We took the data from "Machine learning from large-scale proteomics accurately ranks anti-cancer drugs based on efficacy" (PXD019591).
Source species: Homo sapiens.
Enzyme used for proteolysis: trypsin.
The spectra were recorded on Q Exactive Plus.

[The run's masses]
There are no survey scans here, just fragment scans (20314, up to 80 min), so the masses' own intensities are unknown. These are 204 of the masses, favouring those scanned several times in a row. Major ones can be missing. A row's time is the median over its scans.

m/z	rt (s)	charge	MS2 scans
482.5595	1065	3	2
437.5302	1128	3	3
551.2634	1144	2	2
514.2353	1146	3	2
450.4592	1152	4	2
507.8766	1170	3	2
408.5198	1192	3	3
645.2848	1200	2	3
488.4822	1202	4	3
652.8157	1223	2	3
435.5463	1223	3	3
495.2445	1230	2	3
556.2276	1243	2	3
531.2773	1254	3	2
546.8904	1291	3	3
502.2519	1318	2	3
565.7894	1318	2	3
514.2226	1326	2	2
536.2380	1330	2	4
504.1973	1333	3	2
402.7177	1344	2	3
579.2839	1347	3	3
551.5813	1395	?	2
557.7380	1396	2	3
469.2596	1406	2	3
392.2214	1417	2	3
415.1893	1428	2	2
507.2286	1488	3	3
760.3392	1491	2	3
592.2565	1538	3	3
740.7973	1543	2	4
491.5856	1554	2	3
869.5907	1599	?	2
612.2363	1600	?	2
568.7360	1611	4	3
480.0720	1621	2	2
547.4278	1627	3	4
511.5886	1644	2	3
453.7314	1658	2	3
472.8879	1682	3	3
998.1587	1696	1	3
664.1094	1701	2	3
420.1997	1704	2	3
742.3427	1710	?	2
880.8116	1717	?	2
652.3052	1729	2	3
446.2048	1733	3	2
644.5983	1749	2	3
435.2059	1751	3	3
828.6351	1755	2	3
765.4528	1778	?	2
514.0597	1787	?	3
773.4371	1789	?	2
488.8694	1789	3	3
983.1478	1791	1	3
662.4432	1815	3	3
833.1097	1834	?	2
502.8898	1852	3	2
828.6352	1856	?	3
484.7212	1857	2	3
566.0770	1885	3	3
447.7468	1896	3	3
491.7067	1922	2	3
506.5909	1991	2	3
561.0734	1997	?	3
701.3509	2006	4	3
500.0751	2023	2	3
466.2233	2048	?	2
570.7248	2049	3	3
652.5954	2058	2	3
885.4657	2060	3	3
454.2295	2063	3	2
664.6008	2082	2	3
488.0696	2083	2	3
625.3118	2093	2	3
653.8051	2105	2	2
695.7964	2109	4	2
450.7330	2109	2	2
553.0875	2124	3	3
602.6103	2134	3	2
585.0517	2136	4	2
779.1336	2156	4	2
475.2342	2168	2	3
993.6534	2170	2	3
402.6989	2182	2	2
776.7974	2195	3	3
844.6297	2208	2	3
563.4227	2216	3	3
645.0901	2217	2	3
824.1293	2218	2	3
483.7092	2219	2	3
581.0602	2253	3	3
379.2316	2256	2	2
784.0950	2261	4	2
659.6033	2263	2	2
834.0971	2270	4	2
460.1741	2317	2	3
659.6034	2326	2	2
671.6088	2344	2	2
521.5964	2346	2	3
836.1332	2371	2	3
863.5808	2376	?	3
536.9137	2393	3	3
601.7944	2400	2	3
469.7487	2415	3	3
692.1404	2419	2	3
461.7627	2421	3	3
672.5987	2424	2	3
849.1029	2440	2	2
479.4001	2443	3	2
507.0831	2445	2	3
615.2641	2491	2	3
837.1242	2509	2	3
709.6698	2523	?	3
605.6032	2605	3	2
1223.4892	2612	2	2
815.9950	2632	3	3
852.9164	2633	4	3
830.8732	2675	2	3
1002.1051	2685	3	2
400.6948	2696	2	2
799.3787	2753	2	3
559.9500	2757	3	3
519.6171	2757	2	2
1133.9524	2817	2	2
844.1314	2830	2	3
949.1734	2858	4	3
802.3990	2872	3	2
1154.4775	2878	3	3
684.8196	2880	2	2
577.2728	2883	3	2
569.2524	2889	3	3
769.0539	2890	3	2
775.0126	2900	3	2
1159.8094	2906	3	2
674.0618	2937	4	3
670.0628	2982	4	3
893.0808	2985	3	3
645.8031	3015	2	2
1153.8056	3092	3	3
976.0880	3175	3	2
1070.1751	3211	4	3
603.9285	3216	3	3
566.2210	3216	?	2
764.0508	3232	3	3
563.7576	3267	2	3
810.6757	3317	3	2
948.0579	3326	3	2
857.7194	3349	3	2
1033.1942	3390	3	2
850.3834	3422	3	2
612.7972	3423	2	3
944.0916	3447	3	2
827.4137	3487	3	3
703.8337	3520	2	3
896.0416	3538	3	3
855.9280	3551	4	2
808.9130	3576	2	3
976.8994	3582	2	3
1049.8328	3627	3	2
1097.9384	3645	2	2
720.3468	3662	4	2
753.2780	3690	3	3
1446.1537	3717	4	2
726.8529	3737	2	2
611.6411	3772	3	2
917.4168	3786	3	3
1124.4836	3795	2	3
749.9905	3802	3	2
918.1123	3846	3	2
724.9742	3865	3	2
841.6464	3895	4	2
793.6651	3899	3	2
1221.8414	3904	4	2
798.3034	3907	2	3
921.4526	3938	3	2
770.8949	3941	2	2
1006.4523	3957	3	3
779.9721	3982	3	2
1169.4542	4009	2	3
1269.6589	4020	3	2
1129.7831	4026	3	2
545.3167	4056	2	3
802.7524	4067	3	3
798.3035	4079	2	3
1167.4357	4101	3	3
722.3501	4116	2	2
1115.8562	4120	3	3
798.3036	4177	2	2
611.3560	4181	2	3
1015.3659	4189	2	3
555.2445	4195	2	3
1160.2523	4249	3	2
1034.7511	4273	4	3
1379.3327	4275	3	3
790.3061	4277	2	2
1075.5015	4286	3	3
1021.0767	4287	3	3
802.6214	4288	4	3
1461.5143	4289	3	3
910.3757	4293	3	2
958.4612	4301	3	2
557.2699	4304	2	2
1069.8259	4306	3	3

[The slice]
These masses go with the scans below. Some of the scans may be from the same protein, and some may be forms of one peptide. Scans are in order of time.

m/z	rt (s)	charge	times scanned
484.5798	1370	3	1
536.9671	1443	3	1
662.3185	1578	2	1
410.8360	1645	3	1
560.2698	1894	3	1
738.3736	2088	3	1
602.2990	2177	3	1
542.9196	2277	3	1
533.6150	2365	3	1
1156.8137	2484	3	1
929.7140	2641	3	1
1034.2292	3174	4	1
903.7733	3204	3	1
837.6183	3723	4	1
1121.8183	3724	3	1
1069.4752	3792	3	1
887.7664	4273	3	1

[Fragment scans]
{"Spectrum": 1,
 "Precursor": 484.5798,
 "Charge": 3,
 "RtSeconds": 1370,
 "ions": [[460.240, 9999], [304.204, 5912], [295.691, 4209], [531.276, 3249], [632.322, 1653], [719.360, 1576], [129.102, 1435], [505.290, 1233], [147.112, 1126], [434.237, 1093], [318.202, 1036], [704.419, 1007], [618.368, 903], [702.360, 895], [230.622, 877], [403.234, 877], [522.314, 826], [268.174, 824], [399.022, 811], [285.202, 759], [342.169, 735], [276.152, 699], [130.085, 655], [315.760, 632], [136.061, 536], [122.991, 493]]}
Suggested sequence: KRPAS(+79.97)LSTAPSEK - confident, 98%
Protein: Centrosomal protein of 131 kDa (CEP131, Q9UPN4)
Ion assignments: 460.240 is y4+; 531.276 is y5+; 632.322 is y6+; 719.360 is y7+; 129.102 is y1-H2O+; 147.112 is y1+; 318.202 is b6-H3PO4++; 230.622 is y4++; 522.314 is b5-H3PO4+; 268.174 is b2-NH3+; 285.202 is b2+; 276.152 is y2+; 130.085 is y1-NH3+

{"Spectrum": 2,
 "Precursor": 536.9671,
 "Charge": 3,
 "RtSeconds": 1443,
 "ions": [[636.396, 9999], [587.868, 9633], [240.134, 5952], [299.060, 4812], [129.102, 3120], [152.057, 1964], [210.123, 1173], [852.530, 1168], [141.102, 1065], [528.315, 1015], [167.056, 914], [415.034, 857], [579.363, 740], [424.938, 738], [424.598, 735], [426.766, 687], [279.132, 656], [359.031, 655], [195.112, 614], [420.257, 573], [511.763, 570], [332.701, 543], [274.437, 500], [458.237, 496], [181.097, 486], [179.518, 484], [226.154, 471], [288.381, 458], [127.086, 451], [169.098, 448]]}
Suggested sequence: (+42.01)-S(+79.97)KPPPKPVKPGQVK - fairly confident, 90%
Protein: Osteoclast-stimulating factor 1 (OSTF1, Q92882)
Ion assignments: 636.396 is y12++; 587.868 is y11++; 240.134 is b2-H3PO4+; 129.102 is y1-H2O+; 852.530 is y8+; 528.315 is y5+; 579.363 is y11-NH3++; 424.598 is y12+++; 426.766 is y8++; 195.112 is PP internal; 420.257 is KPPP internal; 226.154 is KP internal; 169.098 is b3-H3PO4++

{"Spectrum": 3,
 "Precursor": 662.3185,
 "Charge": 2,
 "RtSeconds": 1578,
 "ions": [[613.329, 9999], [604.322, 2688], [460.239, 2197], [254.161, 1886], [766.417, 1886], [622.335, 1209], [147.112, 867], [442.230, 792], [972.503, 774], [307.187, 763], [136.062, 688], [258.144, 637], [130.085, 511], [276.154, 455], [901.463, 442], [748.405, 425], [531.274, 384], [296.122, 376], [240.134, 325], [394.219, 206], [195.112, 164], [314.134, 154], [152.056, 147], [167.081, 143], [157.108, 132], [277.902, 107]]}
Relative to scan 1, this peptide measures about 128.10 Da lighter. Recurring here: that scan's y1+, y2+, y4+ and y5+.
Suggested sequence: RPAS(+79.97)LSTAPSEK - tentative, 60%; alternatively RPASLS(+79.97)TAPSEK - doubtful, 25%; alternatively RPASLST(+79.97)APSEK - doubtful, 15%
Localization is not certain.
Protein: Centrosomal protein of 131 kDa (CEP131, Q9UPN4)
Ion assignments under the best match: 613.329 is p-H3PO4++; 460.239 is y4+; 254.161 is b2+; 766.417 is b8-H3PO4+; 147.112 is y1+; 442.230 is y4-H2O+; 972.503 is y10-H3PO4+; 307.187 is b3-H2O+; 258.144 is y2-H2O+; 130.085 is y1-NH3+; 276.154 is y2+; 901.463 is y9-H3PO4+; 531.274 is y5+; 296.122 is PSE-H2O internal; 394.219 is b4-H3PO4+; 314.134 is PSE internal

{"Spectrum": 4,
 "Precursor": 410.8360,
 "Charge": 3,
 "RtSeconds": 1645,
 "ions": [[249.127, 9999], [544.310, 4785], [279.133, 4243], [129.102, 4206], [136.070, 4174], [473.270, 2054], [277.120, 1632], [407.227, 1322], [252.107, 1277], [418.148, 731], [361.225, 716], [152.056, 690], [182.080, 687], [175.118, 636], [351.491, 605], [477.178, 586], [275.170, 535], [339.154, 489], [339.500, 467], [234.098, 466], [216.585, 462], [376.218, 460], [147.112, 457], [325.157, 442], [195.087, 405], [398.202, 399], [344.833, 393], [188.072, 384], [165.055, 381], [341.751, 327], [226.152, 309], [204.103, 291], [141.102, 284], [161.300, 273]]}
Suggested sequence: GGHQNS(+79.97)YKPY - tentative, 55%; alternatively GGHQNSY(+79.97)KPY - doubtful, 35%
Localization is not certain.
Protein: Heterogeneous nuclear ribonucleoprotein D0 (HNRNPD, Q14103)
Ion assignments under the best match: 279.133 is y2+; 407.227 is y3+; 252.107 is b3+; 182.080 is y1+; 477.178 is b5-NH3+; 234.098 is b3-H2O+

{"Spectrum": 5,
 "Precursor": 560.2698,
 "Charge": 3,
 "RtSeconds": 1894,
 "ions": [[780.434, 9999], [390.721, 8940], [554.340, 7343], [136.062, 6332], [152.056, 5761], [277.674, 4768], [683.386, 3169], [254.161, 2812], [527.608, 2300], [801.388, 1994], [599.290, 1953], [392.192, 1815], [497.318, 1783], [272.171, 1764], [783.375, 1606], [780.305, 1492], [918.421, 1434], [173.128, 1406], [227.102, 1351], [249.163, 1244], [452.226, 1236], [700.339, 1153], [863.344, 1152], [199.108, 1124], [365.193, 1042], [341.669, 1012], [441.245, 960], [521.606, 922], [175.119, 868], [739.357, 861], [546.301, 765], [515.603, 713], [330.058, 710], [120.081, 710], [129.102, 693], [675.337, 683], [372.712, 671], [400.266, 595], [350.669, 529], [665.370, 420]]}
Suggested sequence: RPES(+79.97)FTTPEGPKPR - confident, 98%
Protein: Histone RNA hairpin-binding protein (SLBP, Q14493)
Ion assignments: 780.434 is y7+; 390.721 is y7++; 554.340 is y5+; 277.674 is y5++; 683.386 is y6+; 254.161 is b2+; 527.608 is p-H3PO4+++; 801.388 is b7-H3PO4+; 599.290 is b5-H3PO4+; 497.318 is y4+; 272.171 is y2+; 780.305 is b6-H2O+; 227.102 is PE internal; 249.163 is y4++; 452.226 is b4-H3PO4+; 700.339 is b6-H3PO4+; 199.108 is TP internal; 365.193 is b3-H2O+; 441.245 is y8++; 175.119 is y1+; 120.081 is Imm-F; 400.266 is y3+; 665.370 is y6-H2O+

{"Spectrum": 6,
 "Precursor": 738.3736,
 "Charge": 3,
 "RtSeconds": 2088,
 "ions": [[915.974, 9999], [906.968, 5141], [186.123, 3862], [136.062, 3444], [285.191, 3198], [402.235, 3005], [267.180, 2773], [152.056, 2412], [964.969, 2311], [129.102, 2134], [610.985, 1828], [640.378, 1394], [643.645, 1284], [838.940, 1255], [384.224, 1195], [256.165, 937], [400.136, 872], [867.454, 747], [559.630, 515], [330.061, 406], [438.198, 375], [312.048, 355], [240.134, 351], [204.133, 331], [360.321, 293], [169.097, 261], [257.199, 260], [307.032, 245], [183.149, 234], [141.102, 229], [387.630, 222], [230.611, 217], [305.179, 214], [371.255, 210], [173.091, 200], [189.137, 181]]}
Suggested sequence: GKVPGPGEGQQRPSS(+79.97)VGLPTGK - tentative, 55%; alternatively GKVPGPGEGQQRPS(+79.97)SVGLPTGK - doubtful, 35%
Localization is not certain.
Protein: Isoform 2 of Diacylglycerol kinase zeta (DGKZ, Q13574-1)
Ion assignments under the best match: 915.974 is y19-H3PO4++; 186.123 is b2+; 285.191 is b3+; 402.235 is y4+; 267.180 is b3-H2O+; 964.969 is y19++; 129.102 is y1-H2O+; 643.645 is y19+++; 838.940 is y17-H3PO4++; 384.224 is y4-H2O+; 867.454 is y18-H3PO4++; 438.198 is PGPGE internal; 204.133 is y2+; 169.097 is b2-NH3+; 257.199 is a3+; 305.179 is y3+

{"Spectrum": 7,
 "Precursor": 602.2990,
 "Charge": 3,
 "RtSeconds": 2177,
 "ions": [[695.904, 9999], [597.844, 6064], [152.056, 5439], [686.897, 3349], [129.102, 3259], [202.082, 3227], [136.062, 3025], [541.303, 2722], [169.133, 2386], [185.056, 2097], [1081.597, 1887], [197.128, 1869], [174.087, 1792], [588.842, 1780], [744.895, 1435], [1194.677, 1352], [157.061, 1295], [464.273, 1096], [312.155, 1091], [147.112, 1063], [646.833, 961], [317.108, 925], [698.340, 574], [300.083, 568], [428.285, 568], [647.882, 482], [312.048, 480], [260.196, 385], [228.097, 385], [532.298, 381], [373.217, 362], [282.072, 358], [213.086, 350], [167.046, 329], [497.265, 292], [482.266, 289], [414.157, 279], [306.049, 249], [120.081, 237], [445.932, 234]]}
Suggested sequence: NSDPVIGTHTEKVS(+79.97)LK - fairly confident, 85%; alternatively NSDPVIGT(+79.97)HTEKVSLK - doubtful, 10%; alternatively NSDPVIGTHT(+79.97)EKVSLK - doubtful, 5%
Localization is not certain.
Protein: SAM domain-containing protein SAMSN-1 (SAMSN1, Q9NSI8)
Ion assignments under the best match: 695.904 is y13-H3PO4++; 597.844 is y11-H3PO4++; 129.102 is y1-H2O+; 202.082 is b2+; 541.303 is y10-H3PO4++; 169.133 is PV-CO internal; 185.056 is b2-NH3+; 1081.597 is y10-H3PO4+; 197.128 is PV internal; 174.087 is a2+; 744.895 is y13++; 1194.677 is y11-H3PO4+; 312.155 is DPV internal; 147.112 is y1+; 646.833 is y11++; 317.108 is b3+; 300.083 is b3-NH3+; 428.285 is y4-H3PO4+; 260.196 is y2+; 213.086 is DP internal; 414.157 is b4+

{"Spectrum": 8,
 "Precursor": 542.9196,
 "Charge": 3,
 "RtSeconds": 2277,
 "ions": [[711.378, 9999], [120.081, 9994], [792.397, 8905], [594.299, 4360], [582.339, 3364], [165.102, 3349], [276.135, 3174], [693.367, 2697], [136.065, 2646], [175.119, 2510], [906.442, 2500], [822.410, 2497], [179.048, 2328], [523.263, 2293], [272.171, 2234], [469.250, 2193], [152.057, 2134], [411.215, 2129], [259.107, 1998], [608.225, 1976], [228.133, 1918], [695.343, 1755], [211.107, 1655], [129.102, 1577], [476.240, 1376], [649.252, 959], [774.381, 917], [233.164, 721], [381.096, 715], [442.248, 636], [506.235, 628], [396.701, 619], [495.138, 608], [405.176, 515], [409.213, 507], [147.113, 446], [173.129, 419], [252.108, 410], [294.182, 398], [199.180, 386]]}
Suggested sequence: VQIY(+79.97)HNPTANSFR - confident, 99%
Protein: Vasodilator-stimulated phosphoprotein (VASP, P50552)
Ion assignments: 120.081 is Imm-F; 792.397 is y7+; 594.299 is y5+; 175.119 is y1+; 906.442 is y8+; 523.263 is y4+; 228.133 is b2+; 695.343 is y6+; 211.107 is b2-NH3+; 774.381 is y7-H2O+; 381.096 is Y(+79.97)H internal; 506.235 is y4-NH3+; 396.701 is y7++; 495.138 is Y(+79.97)HN internal; 409.213 is y3+; 252.108 is HN internal

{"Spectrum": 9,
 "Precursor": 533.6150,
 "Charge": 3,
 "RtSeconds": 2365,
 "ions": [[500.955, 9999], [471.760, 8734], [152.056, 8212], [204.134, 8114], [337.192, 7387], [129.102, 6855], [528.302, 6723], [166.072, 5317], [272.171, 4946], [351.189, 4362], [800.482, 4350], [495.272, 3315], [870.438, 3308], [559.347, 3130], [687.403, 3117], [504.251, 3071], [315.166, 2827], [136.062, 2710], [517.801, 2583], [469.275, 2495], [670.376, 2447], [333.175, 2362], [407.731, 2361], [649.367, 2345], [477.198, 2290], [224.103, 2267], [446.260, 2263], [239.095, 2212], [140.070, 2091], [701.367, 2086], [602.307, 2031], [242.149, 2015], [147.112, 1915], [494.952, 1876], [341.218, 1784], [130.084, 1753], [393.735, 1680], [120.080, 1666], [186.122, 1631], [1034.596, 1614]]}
Suggested sequence: S(+79.97)PTKAPHLQLIEGK - fairly confident, 95%; alternatively SPT(+79.97)KAPHLQLIEGK - doubtful, 5%
Localization is not certain.
Protein: Band 4.1-like protein 2 (EPB41L2, O43491)
Ion assignments under the best match: 500.955 is p-H3PO4+++; 471.760 is b9-H3PO4++; 204.134 is y2+; 129.102 is y1-H2O+; 528.302 is b10-H3PO4++; 351.189 is b7-H3PO4++; 800.482 is y7+; 559.347 is y5+; 687.403 is y6+; 315.166 is y3-H2O+; 517.801 is y9++; 469.275 is y8++; 670.376 is y6-NH3+; 333.175 is y3+; 407.731 is b8-H3PO4++; 649.367 is b12-H3PO4++; 446.260 is y4+; 701.367 is b7-H3PO4+; 242.149 is LQ internal; 147.112 is y1+; 130.084 is y1-NH3+; 186.122 is y2-H2O+; 1034.596 is y9+

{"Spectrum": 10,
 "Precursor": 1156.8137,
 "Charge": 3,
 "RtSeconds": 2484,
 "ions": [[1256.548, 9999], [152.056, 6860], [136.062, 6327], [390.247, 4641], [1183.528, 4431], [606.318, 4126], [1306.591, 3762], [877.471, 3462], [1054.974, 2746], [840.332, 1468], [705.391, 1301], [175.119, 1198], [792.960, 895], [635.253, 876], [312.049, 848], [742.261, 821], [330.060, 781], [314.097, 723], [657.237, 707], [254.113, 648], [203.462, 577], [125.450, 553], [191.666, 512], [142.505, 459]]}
Suggested sequence: TTS(+79.97)EDNEVFGEADANQNNGTSSQDTAVTDSKR - tentative, 45%; alternatively TT(+79.97)SEDNEVFGEADANQNNGTSSQDTAVTDSKR - doubtful, 30%; alternatively T(+79.97)TSEDNEVFGEADANQNNGTSSQDTAVTDSKR - doubtful, 15%
Localization is not certain.
Protein: Myelin basic protein (MBP, P02686)
Ion assignments under the best match: 390.247 is y3+; 1183.528 is y23++; 606.318 is y5+; 1306.591 is y25++; 877.471 is y8+; 1054.974 is y20++; 705.391 is y6+; 175.119 is y1+

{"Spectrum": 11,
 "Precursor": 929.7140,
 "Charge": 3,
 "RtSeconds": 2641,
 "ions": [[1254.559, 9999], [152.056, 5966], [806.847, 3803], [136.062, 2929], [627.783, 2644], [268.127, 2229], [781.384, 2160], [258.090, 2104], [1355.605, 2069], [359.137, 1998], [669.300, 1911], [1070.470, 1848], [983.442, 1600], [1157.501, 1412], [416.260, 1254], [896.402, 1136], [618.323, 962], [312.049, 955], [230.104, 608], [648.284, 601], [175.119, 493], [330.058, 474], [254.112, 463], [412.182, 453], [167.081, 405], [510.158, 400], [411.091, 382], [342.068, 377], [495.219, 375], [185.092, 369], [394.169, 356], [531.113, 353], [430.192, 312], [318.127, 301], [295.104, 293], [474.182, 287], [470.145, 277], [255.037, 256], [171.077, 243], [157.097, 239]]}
Suggested sequence: SS(+79.97)SSVTTSETQPC(+57.02)TPSSSDYSDLQR - leaning, 65%; alternatively S(+79.97)SSSVTTSETQPC(+57.02)TPSSSDYSDLQR - doubtful, 25%; alternatively SSS(+79.97)SVTTSETQPC(+57.02)TPSSSDYSDLQR - doubtful, 5%
Localization is not certain.
Protein: Vasodilator-stimulated phosphoprotein (VASP, P50552)
Ion assignments under the best match: 1254.559 is y11+; 806.847 is y14++; 627.783 is y11++; 781.384 is y6+; 258.090 is PC(+57.02) internal; 1355.605 is y12+; 359.137 is PC(+57.02)T internal; 669.300 is y12-H2O++; 1070.470 is y9+; 983.442 is y8+; 1157.501 is y10+; 416.260 is y3+; 896.402 is y7+; 618.323 is y5+; 175.119 is y1+; 167.081 is PS-H2O internal; 510.158 is b5-H2O+; 411.091 is b4-H2O+; 342.068 is b3+; 185.092 is PS internal; 430.192 is b5-H3PO4+; 318.127 is TSE internal; 474.182 is PSSSD internal; 255.037 is b2+; 157.097 is PS-CO internal

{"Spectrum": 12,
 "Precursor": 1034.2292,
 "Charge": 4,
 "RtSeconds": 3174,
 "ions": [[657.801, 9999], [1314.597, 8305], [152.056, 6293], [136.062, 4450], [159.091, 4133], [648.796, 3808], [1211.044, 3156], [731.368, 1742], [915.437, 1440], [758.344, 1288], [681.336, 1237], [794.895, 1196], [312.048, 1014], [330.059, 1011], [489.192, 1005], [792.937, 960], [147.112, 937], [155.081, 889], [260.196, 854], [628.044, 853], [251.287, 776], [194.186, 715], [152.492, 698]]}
Suggested sequence: QATADRDPAGLQHVQPAGQDFSASGWQPGTEY(+79.97)DNVVLK - tentative, 50%; alternatively QATADRDPAGLQHVQPAGQDFSASGWQPGT(+79.97)EYDNVVLK - doubtful, 5%
Localization is not certain.
Protein: Docking protein 2 (DOK2, O60496), if the peptide is right
Ion assignments under the best match: 657.801 is y11++; 1314.597 is y11+; 159.091 is Imm-W; 648.796 is y11-H2O++; 758.344 is b7+; 681.336 is b13++; 794.895 is b15++; 147.112 is y1+; 155.081 is PG internal; 260.196 is y2+

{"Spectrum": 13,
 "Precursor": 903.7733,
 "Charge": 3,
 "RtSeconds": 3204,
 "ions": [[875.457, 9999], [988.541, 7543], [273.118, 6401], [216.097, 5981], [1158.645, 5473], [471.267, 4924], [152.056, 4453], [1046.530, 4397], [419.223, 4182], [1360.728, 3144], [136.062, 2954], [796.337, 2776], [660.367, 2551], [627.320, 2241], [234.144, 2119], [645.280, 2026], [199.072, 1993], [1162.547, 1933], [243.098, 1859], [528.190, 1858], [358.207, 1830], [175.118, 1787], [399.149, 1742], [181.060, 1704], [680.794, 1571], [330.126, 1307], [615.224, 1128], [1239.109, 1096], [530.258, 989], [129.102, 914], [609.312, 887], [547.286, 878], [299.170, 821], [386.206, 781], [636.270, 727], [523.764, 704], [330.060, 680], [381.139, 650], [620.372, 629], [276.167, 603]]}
Suggested sequence: SQGLSQLYHNQS(+79.97)QGLLSQLQGQSK - tentative, 40%; alternatively SQGLSQLY(+79.97)HNQSQGLLSQLQGQSK - doubtful, 35%; alternatively SQGLS(+79.97)QLYHNQSQGLLSQLQGQSK - doubtful, 10%
Localization is not certain.
Protein: Eukaryotic translation initiation factor 4 gamma 2 (EIF4G2, P78344)
Ion assignments under the best match: 875.457 is y8+; 988.541 is y9+; 273.118 is b3+; 216.097 is b2+; 1158.645 is y11+; 419.223 is y4+; 796.337 is b14-NH3++; 660.367 is y6+; 234.144 is y2+; 199.072 is b2-NH3+; 1162.547 is y20++; 358.207 is a4+; 1239.109 is y22-NH3++; 530.258 is y5-NH3+; 129.102 is y1-H2O+; 547.286 is y5+; 299.170 is QGL internal; 386.206 is b4+

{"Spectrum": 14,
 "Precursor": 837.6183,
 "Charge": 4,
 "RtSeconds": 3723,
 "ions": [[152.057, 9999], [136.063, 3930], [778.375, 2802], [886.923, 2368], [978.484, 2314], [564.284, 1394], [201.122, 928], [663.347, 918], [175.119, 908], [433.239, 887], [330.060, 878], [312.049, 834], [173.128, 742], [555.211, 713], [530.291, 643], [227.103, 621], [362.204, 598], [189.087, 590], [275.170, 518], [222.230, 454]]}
Suggested sequence: DRPSES(+79.97)DELQTIQEDSAATSESLDVMASQK - doubtful, 30%; alternatively DRPS(+79.97)ESDELQTIQEDSAATSESLDVMASQK - doubtful, 25%; alternatively DRPSESDELQTIQEDS(+79.97)AATSESLDVMASQK - doubtful, 10%; alternatively DRPSESDELQTIQEDSAATS(+79.97)ESLDVMASQK - doubtful, 5%
Localization is not certain.
Protein: Myelin basic protein (MBP, P02686), if the peptide is right
Ion assignments under the best match: 778.375 is y7+; 978.484 is y9+; 564.284 is y5+; 663.347 is y6+; 433.239 is y4+; 555.211 is b9++; 362.204 is y3+; 275.170 is y2+

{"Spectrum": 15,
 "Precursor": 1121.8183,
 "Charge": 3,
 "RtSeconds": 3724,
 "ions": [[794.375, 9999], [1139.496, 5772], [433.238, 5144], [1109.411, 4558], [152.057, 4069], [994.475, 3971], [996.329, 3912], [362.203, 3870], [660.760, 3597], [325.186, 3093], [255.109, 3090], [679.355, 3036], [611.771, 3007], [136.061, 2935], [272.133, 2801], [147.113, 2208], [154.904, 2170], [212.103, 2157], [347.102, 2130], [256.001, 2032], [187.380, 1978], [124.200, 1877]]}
Suggested sequence: DRPSES(+79.97)DELQTIQEDSAATSESLDVM(+15.99)ASQK - tentative, 45%; alternatively DRPS(+79.97)ESDELQTIQEDSAATSESLDVM(+15.99)ASQK - tentative, 45%
Localization is not certain.
Protein: Myelin basic protein (MBP, P02686)
Ion assignments under the best match: 794.375 is y7+; 1139.496 is b10-H3PO4+; 433.238 is y4+; 1109.411 is b9+; 994.475 is y9+; 996.329 is b8+; 362.203 is y3+; 660.760 is b11-H2O++; 255.109 is b2-NH3+; 679.355 is y6+; 272.133 is b2+; 147.113 is y1+

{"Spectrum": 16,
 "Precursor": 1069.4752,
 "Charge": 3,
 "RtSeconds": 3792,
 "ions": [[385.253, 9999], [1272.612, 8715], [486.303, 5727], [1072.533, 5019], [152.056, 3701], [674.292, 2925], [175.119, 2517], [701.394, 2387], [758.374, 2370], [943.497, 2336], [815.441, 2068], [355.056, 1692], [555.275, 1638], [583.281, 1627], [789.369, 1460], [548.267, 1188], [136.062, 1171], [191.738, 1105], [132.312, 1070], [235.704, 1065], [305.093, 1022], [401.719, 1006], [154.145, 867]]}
Suggested sequence: YAC(+57.02)S(+79.97)PLPSYLEGSGC(+57.02)VIAEEQNSQTPLR - leaning, 80%
Protein: Nuclear pore complex protein Nup98-Nup96 (NUP98, P52948), if the peptide is right
Ion assignments: 385.253 is y3+; 1272.612 is y11+; 486.303 is y4+; 1072.533 is y9+; 674.292 is b6-H3PO4+; 175.119 is y1+; 701.394 is y6+; 943.497 is y8+; 815.441 is y7+; 305.093 is SGC(+57.02) internal

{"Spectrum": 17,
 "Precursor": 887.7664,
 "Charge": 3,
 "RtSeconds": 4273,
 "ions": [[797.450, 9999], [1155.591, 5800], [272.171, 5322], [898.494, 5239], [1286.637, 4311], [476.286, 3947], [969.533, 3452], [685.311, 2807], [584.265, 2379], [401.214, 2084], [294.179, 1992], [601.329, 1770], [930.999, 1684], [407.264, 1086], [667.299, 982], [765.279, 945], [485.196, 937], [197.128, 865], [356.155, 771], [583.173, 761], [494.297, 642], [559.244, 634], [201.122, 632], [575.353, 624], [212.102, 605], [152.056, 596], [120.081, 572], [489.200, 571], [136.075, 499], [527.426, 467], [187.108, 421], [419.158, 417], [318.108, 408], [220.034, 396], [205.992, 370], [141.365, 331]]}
Suggested sequence: T(+79.97)NSAEVTPPVLSVMGEATPVSIEPR - tentative, 50%; alternatively TNS(+79.97)AEVTPPVLSVMGEATPVSIEPR - tentative, 45%
Localization is not certain.
Protein: Mitotic deacetylase-associated SANT domain protein (MIDEAS, Q6PJG2)
Ion assignments under the best match: 797.450 is y7+; 1155.591 is y11+; 272.171 is y2+; 898.494 is y8+; 1286.637 is y12+; 969.533 is y9+; 685.311 is b7-H3PO4+; 584.265 is b6-H3PO4+; 401.214 is y3+; 294.179 is PPV internal; 601.329 is y5+; 930.999 is y18-H2O++; 407.264 is PPVL internal; 765.279 is b7-H2O+; 485.196 is b5-H3PO4+; 197.128 is PV internal; 356.155 is b4-H3PO4+; 583.173 is b5+; 494.297 is PPVLS internal; 201.122 is VT internal; 187.108 is SV internal; 318.108 is MGE internal

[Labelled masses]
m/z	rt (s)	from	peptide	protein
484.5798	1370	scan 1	KRPAS(+79.97)LSTAPSEK	CEP131
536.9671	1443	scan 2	(+42.01)-S(+79.97)KPPPKPVKPGQVK	OSTF1
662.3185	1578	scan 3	RPAS(+79.97)LSTAPSEK (site uncertain)	CEP131
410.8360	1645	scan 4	GGHQNS(+79.97)YKPY (site uncertain)	HNRNPD
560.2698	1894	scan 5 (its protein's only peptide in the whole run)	RPES(+79.97)FTTPEGPKPR	SLBP (rests on one peptide)
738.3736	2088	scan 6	GKVPGPGEGQQRPSS(+79.97)VGLPTGK (site uncertain)	DGKZ
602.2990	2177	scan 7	NSDPVIGTHTEKVS(+79.97)LK (site uncertain)	SAMSN1
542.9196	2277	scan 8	VQIY(+79.97)HNPTANSFR	VASP
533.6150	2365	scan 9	S(+79.97)PTKAPHLQLIEGK (site uncertain)	EPB41L2
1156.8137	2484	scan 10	TTS(+79.97)EDNEVFGEADANQNNGTSSQDTAVTDSKR (site uncertain)	MBP
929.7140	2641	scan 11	SS(+79.97)SSVTTSETQPC(+57.02)TPSSSDYSDLQR (site uncertain)	VASP
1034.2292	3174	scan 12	QATADRDPAGLQHVQPAGQDFSASGWQPGTEY(+79.97)DNVVLK (uncertain)	DOK2, if the peptide is right
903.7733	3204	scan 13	SQGLSQLYHNQS(+79.97)QGLLSQLQGQSK (site uncertain)	EIF4G2
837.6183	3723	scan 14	DRPSES(+79.97)DELQTIQEDSAATSESLDVMASQK (only a guess)	MBP, if the peptide is right
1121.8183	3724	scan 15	DRPSES(+79.97)DELQTIQEDSAATSESLDVM(+15.99)ASQK (site uncertain)	MBP
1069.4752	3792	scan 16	YAC(+57.02)S(+79.97)PLPSYLEGSGC(+57.02)VIAEEQNSQTPLR (uncertain)	NUP98, if the peptide is right
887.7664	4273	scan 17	T(+79.97)NSAEVTPPVLSVMGEATPVSIEPR (site uncertain)	MIDEAS

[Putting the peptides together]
- Scans 1 and 3: 2 peptides of Centrosomal protein of 131 kDa (CEP131, Q9UPN4). These scans cover residues 110-122 of its 1083 residues.
- Scans 8 and 11: 2 peptides of Vasodilator-stimulated phosphoprotein (VASP, P50552). These scans cover residues 36-48 and 322-346 of its 380 residues.
- Scans 10 and 15: 2 peptides of Myelin basic protein (MBP, P02686). These scans cover residues 38-69 and 109-138 of its 304 residues. Scan 14 may belong here too.